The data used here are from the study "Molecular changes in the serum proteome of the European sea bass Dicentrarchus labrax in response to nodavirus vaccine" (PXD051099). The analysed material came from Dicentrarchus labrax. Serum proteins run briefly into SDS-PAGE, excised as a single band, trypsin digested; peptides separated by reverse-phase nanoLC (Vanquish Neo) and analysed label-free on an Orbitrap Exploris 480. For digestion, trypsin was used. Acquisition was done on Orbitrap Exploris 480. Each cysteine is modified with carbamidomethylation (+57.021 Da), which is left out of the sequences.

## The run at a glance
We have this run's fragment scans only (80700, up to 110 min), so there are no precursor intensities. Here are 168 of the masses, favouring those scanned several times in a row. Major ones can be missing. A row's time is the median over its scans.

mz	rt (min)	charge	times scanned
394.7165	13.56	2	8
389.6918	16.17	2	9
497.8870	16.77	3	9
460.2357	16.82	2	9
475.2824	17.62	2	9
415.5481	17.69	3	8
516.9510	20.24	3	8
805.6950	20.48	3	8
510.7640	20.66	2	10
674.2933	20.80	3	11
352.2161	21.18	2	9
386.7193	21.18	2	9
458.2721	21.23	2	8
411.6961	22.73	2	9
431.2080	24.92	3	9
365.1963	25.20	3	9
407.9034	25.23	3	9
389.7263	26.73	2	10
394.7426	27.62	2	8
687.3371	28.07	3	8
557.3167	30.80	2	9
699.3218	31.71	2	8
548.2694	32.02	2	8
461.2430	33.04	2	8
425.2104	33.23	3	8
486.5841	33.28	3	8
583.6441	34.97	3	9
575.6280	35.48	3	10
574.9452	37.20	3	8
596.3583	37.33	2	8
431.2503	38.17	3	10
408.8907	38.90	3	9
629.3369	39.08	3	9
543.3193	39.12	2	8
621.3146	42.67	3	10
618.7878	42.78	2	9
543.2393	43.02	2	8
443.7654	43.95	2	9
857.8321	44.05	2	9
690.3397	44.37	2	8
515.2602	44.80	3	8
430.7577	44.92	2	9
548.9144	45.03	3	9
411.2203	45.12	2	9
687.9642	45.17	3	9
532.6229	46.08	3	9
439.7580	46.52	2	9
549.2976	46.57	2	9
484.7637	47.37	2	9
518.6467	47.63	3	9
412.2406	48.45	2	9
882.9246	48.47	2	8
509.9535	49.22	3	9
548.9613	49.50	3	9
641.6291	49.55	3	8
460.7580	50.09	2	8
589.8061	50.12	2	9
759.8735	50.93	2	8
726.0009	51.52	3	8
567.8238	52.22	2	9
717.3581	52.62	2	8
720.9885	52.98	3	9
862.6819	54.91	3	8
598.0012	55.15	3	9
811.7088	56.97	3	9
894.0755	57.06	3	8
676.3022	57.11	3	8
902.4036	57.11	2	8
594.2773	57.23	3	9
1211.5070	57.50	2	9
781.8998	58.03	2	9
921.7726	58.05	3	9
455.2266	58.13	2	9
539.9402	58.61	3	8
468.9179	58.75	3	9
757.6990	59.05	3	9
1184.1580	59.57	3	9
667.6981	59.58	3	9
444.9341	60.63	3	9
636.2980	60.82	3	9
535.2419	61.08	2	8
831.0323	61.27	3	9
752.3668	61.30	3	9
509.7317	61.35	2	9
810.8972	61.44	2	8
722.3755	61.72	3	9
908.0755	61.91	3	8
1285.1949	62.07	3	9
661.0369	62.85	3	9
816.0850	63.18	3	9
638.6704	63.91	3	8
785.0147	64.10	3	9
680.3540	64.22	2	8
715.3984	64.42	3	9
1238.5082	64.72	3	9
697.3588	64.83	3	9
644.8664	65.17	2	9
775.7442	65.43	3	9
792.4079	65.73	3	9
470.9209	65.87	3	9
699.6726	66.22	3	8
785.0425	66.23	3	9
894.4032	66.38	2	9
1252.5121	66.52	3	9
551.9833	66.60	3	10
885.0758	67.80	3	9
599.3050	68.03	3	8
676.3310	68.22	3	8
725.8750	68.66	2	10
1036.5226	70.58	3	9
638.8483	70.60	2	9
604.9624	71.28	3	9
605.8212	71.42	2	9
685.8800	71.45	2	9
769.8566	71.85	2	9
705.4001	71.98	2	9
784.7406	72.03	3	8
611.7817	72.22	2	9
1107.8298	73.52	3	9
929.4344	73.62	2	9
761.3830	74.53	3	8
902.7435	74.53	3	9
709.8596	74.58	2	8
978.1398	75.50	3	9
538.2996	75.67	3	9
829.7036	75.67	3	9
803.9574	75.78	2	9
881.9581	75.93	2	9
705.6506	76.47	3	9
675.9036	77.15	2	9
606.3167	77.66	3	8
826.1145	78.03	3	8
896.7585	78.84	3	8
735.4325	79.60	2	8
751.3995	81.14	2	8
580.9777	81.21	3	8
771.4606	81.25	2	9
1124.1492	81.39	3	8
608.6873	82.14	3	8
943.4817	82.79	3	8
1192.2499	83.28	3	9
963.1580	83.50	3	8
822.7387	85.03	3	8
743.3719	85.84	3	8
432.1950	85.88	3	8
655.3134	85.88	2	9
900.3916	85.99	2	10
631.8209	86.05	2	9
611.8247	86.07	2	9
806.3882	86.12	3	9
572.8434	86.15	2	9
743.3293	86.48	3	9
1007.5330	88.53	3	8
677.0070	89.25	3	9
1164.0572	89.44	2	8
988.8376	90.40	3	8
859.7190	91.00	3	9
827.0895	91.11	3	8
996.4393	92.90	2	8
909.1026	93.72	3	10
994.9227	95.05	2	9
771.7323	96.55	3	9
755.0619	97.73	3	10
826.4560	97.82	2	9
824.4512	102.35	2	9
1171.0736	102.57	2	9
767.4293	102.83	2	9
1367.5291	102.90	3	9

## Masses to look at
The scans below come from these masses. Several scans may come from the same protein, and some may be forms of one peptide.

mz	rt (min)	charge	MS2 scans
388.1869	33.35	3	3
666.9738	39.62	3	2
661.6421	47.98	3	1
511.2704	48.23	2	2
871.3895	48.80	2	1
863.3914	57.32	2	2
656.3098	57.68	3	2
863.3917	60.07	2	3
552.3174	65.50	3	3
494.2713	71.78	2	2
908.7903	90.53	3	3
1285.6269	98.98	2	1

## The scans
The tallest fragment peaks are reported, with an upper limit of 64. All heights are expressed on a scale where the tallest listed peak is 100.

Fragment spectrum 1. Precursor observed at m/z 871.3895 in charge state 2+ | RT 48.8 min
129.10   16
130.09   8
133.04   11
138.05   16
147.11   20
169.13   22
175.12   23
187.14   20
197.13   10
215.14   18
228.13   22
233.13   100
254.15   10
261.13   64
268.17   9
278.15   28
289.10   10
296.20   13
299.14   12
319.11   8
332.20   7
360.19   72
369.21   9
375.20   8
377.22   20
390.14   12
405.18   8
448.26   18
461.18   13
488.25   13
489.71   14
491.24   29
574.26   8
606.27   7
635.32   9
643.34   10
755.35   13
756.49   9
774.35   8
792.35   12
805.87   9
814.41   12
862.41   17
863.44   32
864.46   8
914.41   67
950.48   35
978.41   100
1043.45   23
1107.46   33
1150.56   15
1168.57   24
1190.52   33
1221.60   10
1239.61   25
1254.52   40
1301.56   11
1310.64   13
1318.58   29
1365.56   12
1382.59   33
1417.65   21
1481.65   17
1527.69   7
First choice: M[Oxidation]IVQFEPQM[Oxidation]DGCVR
Match confidence: 0.99
From: Sex hormone-binding globulin (shbg, Q5MNV9)
Peak annotations:
- y1+ +R, 175.12
- y4+ +GCV, 491.24
- y5+ +D, 606.27
- y8+ +PQM[Oxidation], 978.41
- y8++, 489.71
- y9+ +E, 1107.46
- y10+ +F, 1254.52
- y11+ +Q, 1382.59
- y12+ +V, 1481.65
- b2+ +M[Oxidation]I, 261.13
- b3+ +V, 360.19
- b4+ +Q, 488.25
- b5+ +F, 635.32
- y8-CH4SO+, 914.41
- y9-CH4SO+, 1043.45
- y10-CH4SO+, 1190.52
- y11-CH4SO+, 1318.58
- y11-NH3+, 1365.56
- y12-CH4SO+, 1417.65
- b2-CH4SO+, 197.13
- b3-CH4SO+, 296.20
- a2+, 233.13
- a3+, 332.20
- int. VQ, 228.13
- int. VQF, 375.20
- int. QFE, 405.18
- immonium C(cam), 133.04

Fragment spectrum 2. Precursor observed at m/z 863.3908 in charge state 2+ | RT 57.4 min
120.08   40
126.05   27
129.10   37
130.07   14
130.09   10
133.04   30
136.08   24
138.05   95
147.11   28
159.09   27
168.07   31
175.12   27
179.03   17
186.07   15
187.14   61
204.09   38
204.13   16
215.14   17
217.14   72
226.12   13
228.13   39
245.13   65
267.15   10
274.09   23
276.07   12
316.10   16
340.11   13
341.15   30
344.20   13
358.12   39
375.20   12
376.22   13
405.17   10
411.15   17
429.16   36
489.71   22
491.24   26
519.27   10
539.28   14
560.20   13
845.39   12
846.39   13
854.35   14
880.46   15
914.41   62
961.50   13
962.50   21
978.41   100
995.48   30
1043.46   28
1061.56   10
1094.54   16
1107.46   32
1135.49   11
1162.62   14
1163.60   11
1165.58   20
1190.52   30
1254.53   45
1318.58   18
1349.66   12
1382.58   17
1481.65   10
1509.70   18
Compared with scan 1, this peptide measures about 16.00 Da lighter. Recurring here: that scan's y1+, y4+, y8+, y8++, y9+, y10+, y11+ and y12+. Shifted by that mass: that scan's b2+ to 245.13, b3+ to 344.20.
First choice: MIVQFEPQM[Oxidation]DGCVR
Match confidence: 0.99
From: Sex hormone-binding globulin (shbg, Q5MNV9)
Peak annotations:
- y1+ +R, 175.12
- y4+ +GCV, 491.24
- y8+, 978.41
- y8++, 489.71
- y9+ +E, 1107.46
- y10+ +F, 1254.53
- y11+ +Q, 1382.58
- y12+ +V, 1481.65
- b2+ +MI, 245.13
- b3+ +V, 344.20
- y8-CH4SO+, 914.41
- y9-CH4SO+, 1043.46
- y10-CH4SO+, 1190.52
- y11-CH4SO+, 1318.58
- a2+, 217.14
- int. VQF, 375.20
- int. QFE, 405.17
- immonium F, 120.08
- immonium C(cam), 133.04

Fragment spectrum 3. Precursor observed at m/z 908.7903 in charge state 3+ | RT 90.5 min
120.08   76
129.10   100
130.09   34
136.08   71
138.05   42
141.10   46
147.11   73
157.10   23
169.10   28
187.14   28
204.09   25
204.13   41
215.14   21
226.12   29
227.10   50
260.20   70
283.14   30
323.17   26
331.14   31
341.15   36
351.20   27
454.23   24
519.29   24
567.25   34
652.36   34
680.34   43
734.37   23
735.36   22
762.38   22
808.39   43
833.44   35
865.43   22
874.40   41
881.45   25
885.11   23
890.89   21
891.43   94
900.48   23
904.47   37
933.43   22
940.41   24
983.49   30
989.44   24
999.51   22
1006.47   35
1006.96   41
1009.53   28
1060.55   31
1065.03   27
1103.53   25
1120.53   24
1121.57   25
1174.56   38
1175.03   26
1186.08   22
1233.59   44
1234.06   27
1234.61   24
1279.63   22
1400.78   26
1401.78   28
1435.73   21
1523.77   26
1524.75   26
First choice: APGQELMFDLVASNNKEEVSLTFGK
Match confidence: 0.99
From: Sex hormone-binding globulin (shbg, Q5MNV9)
Peak annotations:
- y1+ +K, 147.11
- y2+ +G, 204.13
- y3+ +F, 351.20
- y6+ +SLT, 652.36
- y9+ +EEV, 1009.53
- y14+, 1523.77
- y14++, 762.38
- y18++, 999.51
- y19++ +M, 1065.03
- y20++ +L, 1121.57
- y21++ +E, 1186.08
- y24+++ +PGQ, 885.11
- b2+ +AP, 169.10
- b3+ +G, 226.12
- b8+, 874.40
- b9+ +D, 989.44
- y1-H2O+, 129.10
- y1-NH3+, 130.09
- y13-NH3+, 1435.73
- a2+, 141.10
- int. PGQ, 283.14
- immonium F, 120.08

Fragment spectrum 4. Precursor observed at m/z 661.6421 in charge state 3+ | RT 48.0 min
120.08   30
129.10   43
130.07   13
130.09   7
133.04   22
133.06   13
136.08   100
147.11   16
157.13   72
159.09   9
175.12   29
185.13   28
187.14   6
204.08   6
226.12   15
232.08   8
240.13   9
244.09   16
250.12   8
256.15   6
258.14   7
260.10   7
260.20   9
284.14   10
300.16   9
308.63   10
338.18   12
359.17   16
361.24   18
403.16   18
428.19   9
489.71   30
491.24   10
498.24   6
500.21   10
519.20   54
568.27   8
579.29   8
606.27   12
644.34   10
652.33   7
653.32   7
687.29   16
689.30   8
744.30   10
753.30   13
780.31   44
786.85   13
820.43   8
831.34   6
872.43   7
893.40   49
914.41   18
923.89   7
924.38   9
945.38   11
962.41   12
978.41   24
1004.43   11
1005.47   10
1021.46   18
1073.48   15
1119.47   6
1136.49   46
Against scan 1, the neutral mass is about 241.14 Da heavier. Recurring here: that scan's y1+, y4+, y5+, y8+ and y8++.
First choice: EKMIVQFEPQM[Oxidation]DGCVR
Match confidence: 0.90
From: Sex hormone-binding globulin (shbg, Q5MNV9)
Peak annotations:
- y1+ +R, 175.12
- y4+ +GCV, 491.24
- y5+ +D, 606.27
- y6+ +M[Oxidation], 753.30
- y8+ +PQ, 978.41
- y8++, 489.71
- b2+ +EK, 258.14
- y6-CH4SO+, 689.30
- y8-CH4SO+, 914.41
- b2-H2O+, 240.13
- immonium F, 120.08
- immonium C(cam), 133.04

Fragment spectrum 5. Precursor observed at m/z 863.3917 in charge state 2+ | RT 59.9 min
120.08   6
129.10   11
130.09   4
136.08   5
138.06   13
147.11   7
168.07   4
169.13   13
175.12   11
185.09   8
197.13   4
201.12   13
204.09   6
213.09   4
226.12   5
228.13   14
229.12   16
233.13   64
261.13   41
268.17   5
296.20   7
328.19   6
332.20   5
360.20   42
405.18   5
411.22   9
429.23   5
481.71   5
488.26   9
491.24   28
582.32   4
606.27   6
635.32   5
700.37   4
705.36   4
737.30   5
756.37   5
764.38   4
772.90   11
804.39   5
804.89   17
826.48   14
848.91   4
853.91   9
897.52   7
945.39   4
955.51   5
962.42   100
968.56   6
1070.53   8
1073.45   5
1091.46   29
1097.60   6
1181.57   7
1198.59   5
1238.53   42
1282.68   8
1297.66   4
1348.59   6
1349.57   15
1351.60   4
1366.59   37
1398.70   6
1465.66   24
Relative to scan 1, this peptide measures about 16.00 Da lighter. Shared peaks include that scan's b2+, b3+, b4+, b5+, y1+, y4+ and y5+. Moved by the same mass, divided by the ion's charge: scan 1's y8+ to 962.42, y8++ to 481.71, y9+ to 1091.46, y10+ to 1238.53, y11+ to 1366.59.
First choice: M[Oxidation]IVQFEPQMDGCVR
Match confidence: 0.99
From: Sex hormone-binding globulin (shbg, Q5MNV9)
Peak annotations:
- y1+ +R, 175.12
- y4+ +GCV, 491.24
- y5+ +D, 606.27
- y6+ +M, 737.30
- y8+ +PQ, 962.42
- y8++, 481.71
- y9+ +E, 1091.46
- y10+ +F, 1238.53
- y11+ +Q, 1366.59
- y12+ +V, 1465.66
- b2+ +M[Oxidation]I, 261.13
- b3+ +V, 360.20
- b4+ +Q, 488.26
- b5+ +F, 635.32
- y8-NH3+, 945.39
- y9-H2O+, 1073.45
- y11-NH3+, 1349.57
- b2-CH4SO+, 197.13
- b3-CH4SO+, 296.20
- b6-CH4SO+, 700.37
- a2+, 233.13
- a3+, 332.20
- int. PQ, 226.12
- int. VQ, 228.13
- int. QFE, 405.18
- immonium F, 120.08

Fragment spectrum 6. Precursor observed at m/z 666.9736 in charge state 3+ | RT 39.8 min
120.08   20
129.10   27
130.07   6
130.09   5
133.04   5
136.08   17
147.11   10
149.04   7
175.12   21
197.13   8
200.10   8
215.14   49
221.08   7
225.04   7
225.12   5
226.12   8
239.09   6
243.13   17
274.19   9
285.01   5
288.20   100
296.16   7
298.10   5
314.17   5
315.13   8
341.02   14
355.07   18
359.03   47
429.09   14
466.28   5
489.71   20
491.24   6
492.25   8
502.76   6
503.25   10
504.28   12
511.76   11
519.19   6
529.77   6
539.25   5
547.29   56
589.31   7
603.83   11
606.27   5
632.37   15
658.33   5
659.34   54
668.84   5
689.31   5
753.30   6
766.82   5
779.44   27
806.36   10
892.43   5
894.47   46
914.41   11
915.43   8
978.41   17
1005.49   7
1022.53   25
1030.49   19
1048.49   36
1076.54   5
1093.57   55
Compared with scan 4, the neutral mass is about 15.99 Da heavier. The peaks in common include that scan's y1+, y4+, y5+, y6+, y8+ and y8++.
First choice: EKM[Oxidation]IVQFEPQM[Oxidation]DGCVR
Match confidence: 0.90
From: Sex hormone-binding globulin (shbg, Q5MNV9)
Peak annotations:
- y1+ +R, 175.12
- y2+ +V, 274.19
- y4+ +GC, 491.24
- y5+ +D, 606.27
- y6+ +M[Oxidation], 753.30
- y8+ +PQ, 978.41
- y8++, 489.71
- y6-CH4SO+, 689.31
- y8-CH4SO+, 914.41
- immonium F, 120.08
- immonium C(cam), 133.04

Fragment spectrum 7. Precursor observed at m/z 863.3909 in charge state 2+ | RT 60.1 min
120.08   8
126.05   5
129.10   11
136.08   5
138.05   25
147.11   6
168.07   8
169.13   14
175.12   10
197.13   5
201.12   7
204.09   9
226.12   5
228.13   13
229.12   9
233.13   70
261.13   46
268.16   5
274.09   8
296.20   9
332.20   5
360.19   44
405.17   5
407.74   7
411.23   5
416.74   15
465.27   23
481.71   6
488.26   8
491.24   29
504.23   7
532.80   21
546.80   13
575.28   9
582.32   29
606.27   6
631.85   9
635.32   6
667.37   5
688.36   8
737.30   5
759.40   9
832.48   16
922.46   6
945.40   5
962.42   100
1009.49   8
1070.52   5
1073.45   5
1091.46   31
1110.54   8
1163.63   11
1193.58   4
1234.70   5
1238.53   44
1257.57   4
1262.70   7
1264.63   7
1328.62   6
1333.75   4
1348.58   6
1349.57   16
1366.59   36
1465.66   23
The same precursor as scan 5 and at about the same time. Recurring here: scan 5's y5+, y6+, y8+, y8++, y9+, y10+, y11+ and y12+.
First choice: M[Oxidation]IVQFEPQMDGCVR
Match confidence: 0.99
From: Sex hormone-binding globulin (shbg, Q5MNV9)
Peak annotations:
- y1+ +R, 175.12
- y4+ +GCV, 491.24
- y5+ +D, 606.27
- y6+ +M, 737.30
- y8+ +PQ, 962.42
- y8++, 481.71
- y9+ +E, 1091.46
- y10+ +F, 1238.53
- y11+ +Q, 1366.59
- y12+ +V, 1465.66
- b2+ +M[Oxidation]I, 261.13
- b3+ +V, 360.19
- b4+ +Q, 488.26
- b5+ +F, 635.32
- y8-NH3+, 945.40
- y9-H2O+, 1073.45
- y11-H2O+, 1348.58
- y11-NH3+, 1349.57
- b2-CH4SO+, 197.13
- b3-CH4SO+, 296.20
- a2+, 233.13
- a3+, 332.20
- int. PQ, 226.12
- int. VQ, 228.13
- int. QFE, 405.17
- immonium F, 120.08

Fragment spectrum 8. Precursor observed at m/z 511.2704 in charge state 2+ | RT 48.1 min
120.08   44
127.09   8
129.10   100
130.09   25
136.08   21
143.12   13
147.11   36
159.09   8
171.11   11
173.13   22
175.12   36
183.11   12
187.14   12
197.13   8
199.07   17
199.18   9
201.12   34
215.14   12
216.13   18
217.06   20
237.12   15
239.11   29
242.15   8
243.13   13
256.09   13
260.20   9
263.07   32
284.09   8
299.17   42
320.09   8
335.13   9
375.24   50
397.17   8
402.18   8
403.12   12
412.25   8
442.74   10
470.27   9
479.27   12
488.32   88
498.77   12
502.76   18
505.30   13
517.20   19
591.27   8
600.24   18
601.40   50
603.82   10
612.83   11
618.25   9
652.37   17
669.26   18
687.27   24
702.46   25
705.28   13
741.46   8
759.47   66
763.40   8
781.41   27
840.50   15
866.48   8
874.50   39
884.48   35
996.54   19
First choice: M[Oxidation]DGTILSIR
Match confidence: 0.99
From: Sex hormone-binding globulin (shbg, Q5MNV9)
Peak annotations:
- y1+ +R, 175.12
- y3+ +SI, 375.24
- y4+ +L, 488.32
- y5+ +I, 601.40
- y6+ +T, 702.46
- y7+ +G, 759.47
- y8+ +D, 874.50
- b2+ +M[Oxidation]D, 263.07
- b3+ +G, 320.09
- y7-H2O+, 741.46
- b2-CH4SO+, 199.07
- b3-CH4SO+, 256.09
- b4-H2O+, 403.12
- p-CH4SO++, 479.27
- p-NH3++, 502.76

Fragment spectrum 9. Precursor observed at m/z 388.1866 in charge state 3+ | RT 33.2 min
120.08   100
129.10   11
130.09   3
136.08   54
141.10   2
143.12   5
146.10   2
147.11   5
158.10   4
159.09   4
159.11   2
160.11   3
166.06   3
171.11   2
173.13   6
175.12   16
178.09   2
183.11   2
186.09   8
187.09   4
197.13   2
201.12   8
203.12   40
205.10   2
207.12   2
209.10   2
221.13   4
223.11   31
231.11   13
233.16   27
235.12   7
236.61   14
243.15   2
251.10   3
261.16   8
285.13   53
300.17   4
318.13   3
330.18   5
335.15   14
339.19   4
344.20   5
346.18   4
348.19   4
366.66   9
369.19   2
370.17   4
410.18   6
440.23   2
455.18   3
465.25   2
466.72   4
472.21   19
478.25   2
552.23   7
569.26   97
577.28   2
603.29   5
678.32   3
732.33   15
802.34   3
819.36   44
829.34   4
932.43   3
First choice: unassigned

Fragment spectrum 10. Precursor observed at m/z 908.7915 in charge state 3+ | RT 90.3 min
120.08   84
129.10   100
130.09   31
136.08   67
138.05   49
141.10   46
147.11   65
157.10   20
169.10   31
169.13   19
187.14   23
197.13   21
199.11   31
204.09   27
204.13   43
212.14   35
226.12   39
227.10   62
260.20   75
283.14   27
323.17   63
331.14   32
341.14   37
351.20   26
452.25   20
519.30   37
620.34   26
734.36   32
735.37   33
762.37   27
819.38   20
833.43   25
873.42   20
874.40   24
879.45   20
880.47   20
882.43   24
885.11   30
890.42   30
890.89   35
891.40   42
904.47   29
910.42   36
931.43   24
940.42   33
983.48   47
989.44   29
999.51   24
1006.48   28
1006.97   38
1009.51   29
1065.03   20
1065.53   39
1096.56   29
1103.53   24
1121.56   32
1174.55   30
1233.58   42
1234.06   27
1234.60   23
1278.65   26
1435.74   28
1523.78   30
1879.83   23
The same precursor as scan 3 and at about the same time. The peaks in common include scan 3's y2+, y3+, y9+, y14+, y18++, y19++, y20++ and y24+++.
First choice: APGQELMFDLVASNNKEEVSLTFGK
Match confidence: 0.99
From: Sex hormone-binding globulin (shbg, Q5MNV9)
Peak annotations:
- y1+ +K, 147.11
- y2+ +G, 204.13
- y3+ +F, 351.20
- y4+ +T, 452.25
- y8+, 880.47
- y9+ +E, 1009.51
- y14+, 1523.78
- y18++, 999.51
- y19++ +M, 1065.03
- y20++ +L, 1121.56
- y23++ +GQE, 1278.65
- y24+++ +P, 885.11
- b2+ +AP, 169.10
- b3+ +G, 226.12
- b8+, 874.40
- b9+ +D, 989.44
- y1-H2O+, 129.10
- y1-NH3+, 130.09
- a2+, 141.10
- int. PGQ, 283.14
- immonium F, 120.08
- y19++ isotope, 1065.53

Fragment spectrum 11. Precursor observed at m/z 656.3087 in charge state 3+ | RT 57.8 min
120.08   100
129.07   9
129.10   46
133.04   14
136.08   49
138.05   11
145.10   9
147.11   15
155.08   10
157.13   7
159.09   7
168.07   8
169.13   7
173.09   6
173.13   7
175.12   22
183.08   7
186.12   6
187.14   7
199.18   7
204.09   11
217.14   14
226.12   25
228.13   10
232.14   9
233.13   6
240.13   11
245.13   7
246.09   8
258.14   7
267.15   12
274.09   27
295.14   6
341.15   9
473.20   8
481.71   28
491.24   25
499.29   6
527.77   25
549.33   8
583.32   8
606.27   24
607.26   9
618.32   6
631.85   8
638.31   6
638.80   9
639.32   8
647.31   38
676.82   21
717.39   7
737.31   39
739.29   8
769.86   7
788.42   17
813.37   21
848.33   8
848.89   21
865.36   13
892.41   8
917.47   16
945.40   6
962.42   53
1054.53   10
Compared with scan 4, this peptide measures about 16.00 Da lighter. Shared peaks include that scan's b2+, y1+, y4+ and y5+. Shifted by that mass, divided by the ion's charge: scan 4's y6+ to 737.31, y8+ to 962.42, y8++ to 481.71.
First choice: EKMIVQFEPQMDGCVR
Match confidence: 0.90
From: Sex hormone-binding globulin (shbg, Q5MNV9)
Peak annotations:
- y1+ +R, 175.12
- y4+ +GCV, 491.24
- y5+ +D, 606.27
- y6+ +M, 737.31
- y7+ +Q, 865.36
- y8+ +P, 962.42
- y8++, 481.71
- b2+ +EK, 258.14
- y8-NH3+, 945.40
- y8-NH3++, 473.20
- b2-H2O+, 240.13
- immonium F, 120.08
- immonium C(cam), 133.04

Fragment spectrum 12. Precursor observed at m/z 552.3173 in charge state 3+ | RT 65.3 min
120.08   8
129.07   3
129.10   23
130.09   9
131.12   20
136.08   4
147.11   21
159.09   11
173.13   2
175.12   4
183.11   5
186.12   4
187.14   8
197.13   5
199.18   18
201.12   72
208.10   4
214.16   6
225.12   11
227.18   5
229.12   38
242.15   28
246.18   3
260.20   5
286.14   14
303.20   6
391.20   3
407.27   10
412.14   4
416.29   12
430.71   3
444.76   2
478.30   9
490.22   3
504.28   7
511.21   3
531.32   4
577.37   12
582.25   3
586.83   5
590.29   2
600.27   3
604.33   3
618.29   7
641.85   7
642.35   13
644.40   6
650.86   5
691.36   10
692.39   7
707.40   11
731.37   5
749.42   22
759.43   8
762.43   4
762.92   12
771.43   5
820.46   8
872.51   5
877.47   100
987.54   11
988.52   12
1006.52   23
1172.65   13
First choice: IQIQGKDLDLDLGVK
Match confidence: 0.99
From: Sex hormone-binding globulin (shbg, Q5MNV9)
Peak annotations:
- y1+ +K, 147.11
- y2+ +V, 246.18
- y3+ +G, 303.20
- y4+ +L, 416.29
- y5+ +D, 531.32
- y6+ +L, 644.40
- y7+ +D, 759.43
- y8+ +L, 872.51
- y9+ +D, 987.54
- y11+ +GK, 1172.65
- y11++, 586.83
- y12++ +Q, 650.86
- y13++ +I, 707.40
- y14++ +Q, 771.43
- b2+ +IQ, 242.15
- y1-H2O+, 129.10
- y1-NH3+, 130.09
- y12-H2O++, 641.85
- y12-NH3++, 642.35
- y14-H2O++, 762.43
- y14-NH3++, 762.92
- b2-NH3+, 225.12
- a2+, 214.16
- int. DLG, 286.14

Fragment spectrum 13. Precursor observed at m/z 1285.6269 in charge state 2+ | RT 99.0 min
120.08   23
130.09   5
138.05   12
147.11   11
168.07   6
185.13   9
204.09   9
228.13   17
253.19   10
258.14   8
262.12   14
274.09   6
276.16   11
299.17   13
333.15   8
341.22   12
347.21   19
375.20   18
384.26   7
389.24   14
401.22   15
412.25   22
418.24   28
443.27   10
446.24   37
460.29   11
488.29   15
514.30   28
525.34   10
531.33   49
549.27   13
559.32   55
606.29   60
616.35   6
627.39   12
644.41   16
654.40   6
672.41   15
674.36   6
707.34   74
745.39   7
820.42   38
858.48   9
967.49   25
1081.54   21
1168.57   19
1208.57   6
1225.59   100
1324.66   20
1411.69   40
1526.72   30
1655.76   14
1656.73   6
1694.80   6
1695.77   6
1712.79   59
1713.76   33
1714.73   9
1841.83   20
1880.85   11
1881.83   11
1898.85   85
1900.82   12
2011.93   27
First choice: LAFGGLLGEGEDSVGSNFLTGCLEK
Match confidence: 0.99
From: Sex hormone-binding globulin (shbg, Q5MNV9)
Peak annotations:
- y1+ +K, 147.11
- y2+ +E, 276.16
- y3+ +L, 389.24
- y4+ +C, 549.27
- y5+ +G, 606.29
- y6+ +T, 707.34
- y7+ +L, 820.42
- y8+ +F, 967.49
- y9+ +N, 1081.54
- y10+ +S, 1168.57
- y11+ +G, 1225.59
- y12+ +V, 1324.66
- y13+ +S, 1411.69
- y14+ +D, 1526.72
- y15+ +E, 1655.76
- y16+ +G, 1712.79
- y17+ +E, 1841.83
- y18+ +G, 1898.85
- y19+ +L, 2011.93
- b2+ +LA, 185.13
- b5+ +FGG, 446.24
- b6+ +L, 559.32
- b7+ +L, 672.41
- b9+ +GE, 858.48
- y1-NH3+, 130.09
- y2-H2O+, 258.14
- y11-NH3+, 1208.57
- y16-NH3+, 1695.77
- y18-H2O+, 1880.85
- y18-NH3+, 1881.83
- b7-H2O+, 654.40
- a5+, 418.24
- a6+, 531.33
- a7+, 644.41
- int. GGL, 228.13
- int. NF, 262.12
- int. AFGG, 333.15
- int. GGLL, 341.22
- int. NFL, 375.20
- immonium F, 120.08

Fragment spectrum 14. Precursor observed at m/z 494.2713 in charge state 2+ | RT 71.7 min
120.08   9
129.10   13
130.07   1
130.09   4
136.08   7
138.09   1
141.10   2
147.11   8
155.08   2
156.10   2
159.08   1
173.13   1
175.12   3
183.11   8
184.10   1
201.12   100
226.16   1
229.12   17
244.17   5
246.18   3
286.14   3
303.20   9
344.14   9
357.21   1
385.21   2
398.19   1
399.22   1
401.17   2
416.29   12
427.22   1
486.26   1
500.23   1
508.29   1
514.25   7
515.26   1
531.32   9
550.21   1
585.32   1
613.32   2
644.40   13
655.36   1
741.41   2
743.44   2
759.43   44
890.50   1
Relative to scan 12, this peptide measures about 667.40 Da lighter. The peaks in common include scan 12's y1+, y2+, y3+, y4+, y5+, y6+ and y7+.
First choice: DLDLDLGVK
Match confidence: 0.99
From: Sex hormone-binding globulin (shbg, Q5MNV9)
Peak annotations:
- y1+ +K, 147.11
- y2+ +V, 246.18
- y3+ +G, 303.20
- y4+ +L, 416.29
- y5+ +D, 531.32
- y6+ +L, 644.40
- y7+ +D, 759.43
- b2+ +DL, 229.12
- b3+ +D, 344.14
- y1-H2O+, 129.10
- y1-NH3+, 130.09
- y7-H2O+, 741.41
- a2+, 201.12
- int. DLG, 286.14
- int. DLGV, 385.21
- int. LDLG, 399.22

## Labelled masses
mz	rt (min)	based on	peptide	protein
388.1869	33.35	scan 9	unassigned	-
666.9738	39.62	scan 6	EKM[Oxidation]IVQFEPQM[Oxidation]DGCVR	shbg
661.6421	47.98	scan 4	EKMIVQFEPQM[Oxidation]DGCVR	shbg
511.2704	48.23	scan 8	M[Oxidation]DGTILSIR	shbg
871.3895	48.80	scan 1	M[Oxidation]IVQFEPQM[Oxidation]DGCVR	shbg
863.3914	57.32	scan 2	MIVQFEPQM[Oxidation]DGCVR	shbg
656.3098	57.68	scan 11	EKMIVQFEPQMDGCVR	shbg
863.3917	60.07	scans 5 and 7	M[Oxidation]IVQFEPQMDGCVR	shbg
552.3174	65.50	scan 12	IQIQGKDLDLDLGVK	shbg
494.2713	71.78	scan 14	DLDLDLGVK	shbg
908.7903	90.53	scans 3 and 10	APGQELMFDLVASNNKEEVSLTFGK	shbg
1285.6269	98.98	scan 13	LAFGGLLGEGEDSVGSNFLTGCLEK	shbg

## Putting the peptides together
- Scans 1, 2, 3, 4, 5, 6, 7, 8, 10, 11, 12, 13 and 14: 7 peptides of Sex hormone-binding globulin (shbg, Q5MNV9). These scans cover residues 179-194, 257-290 and 344-383 of its 396 residues.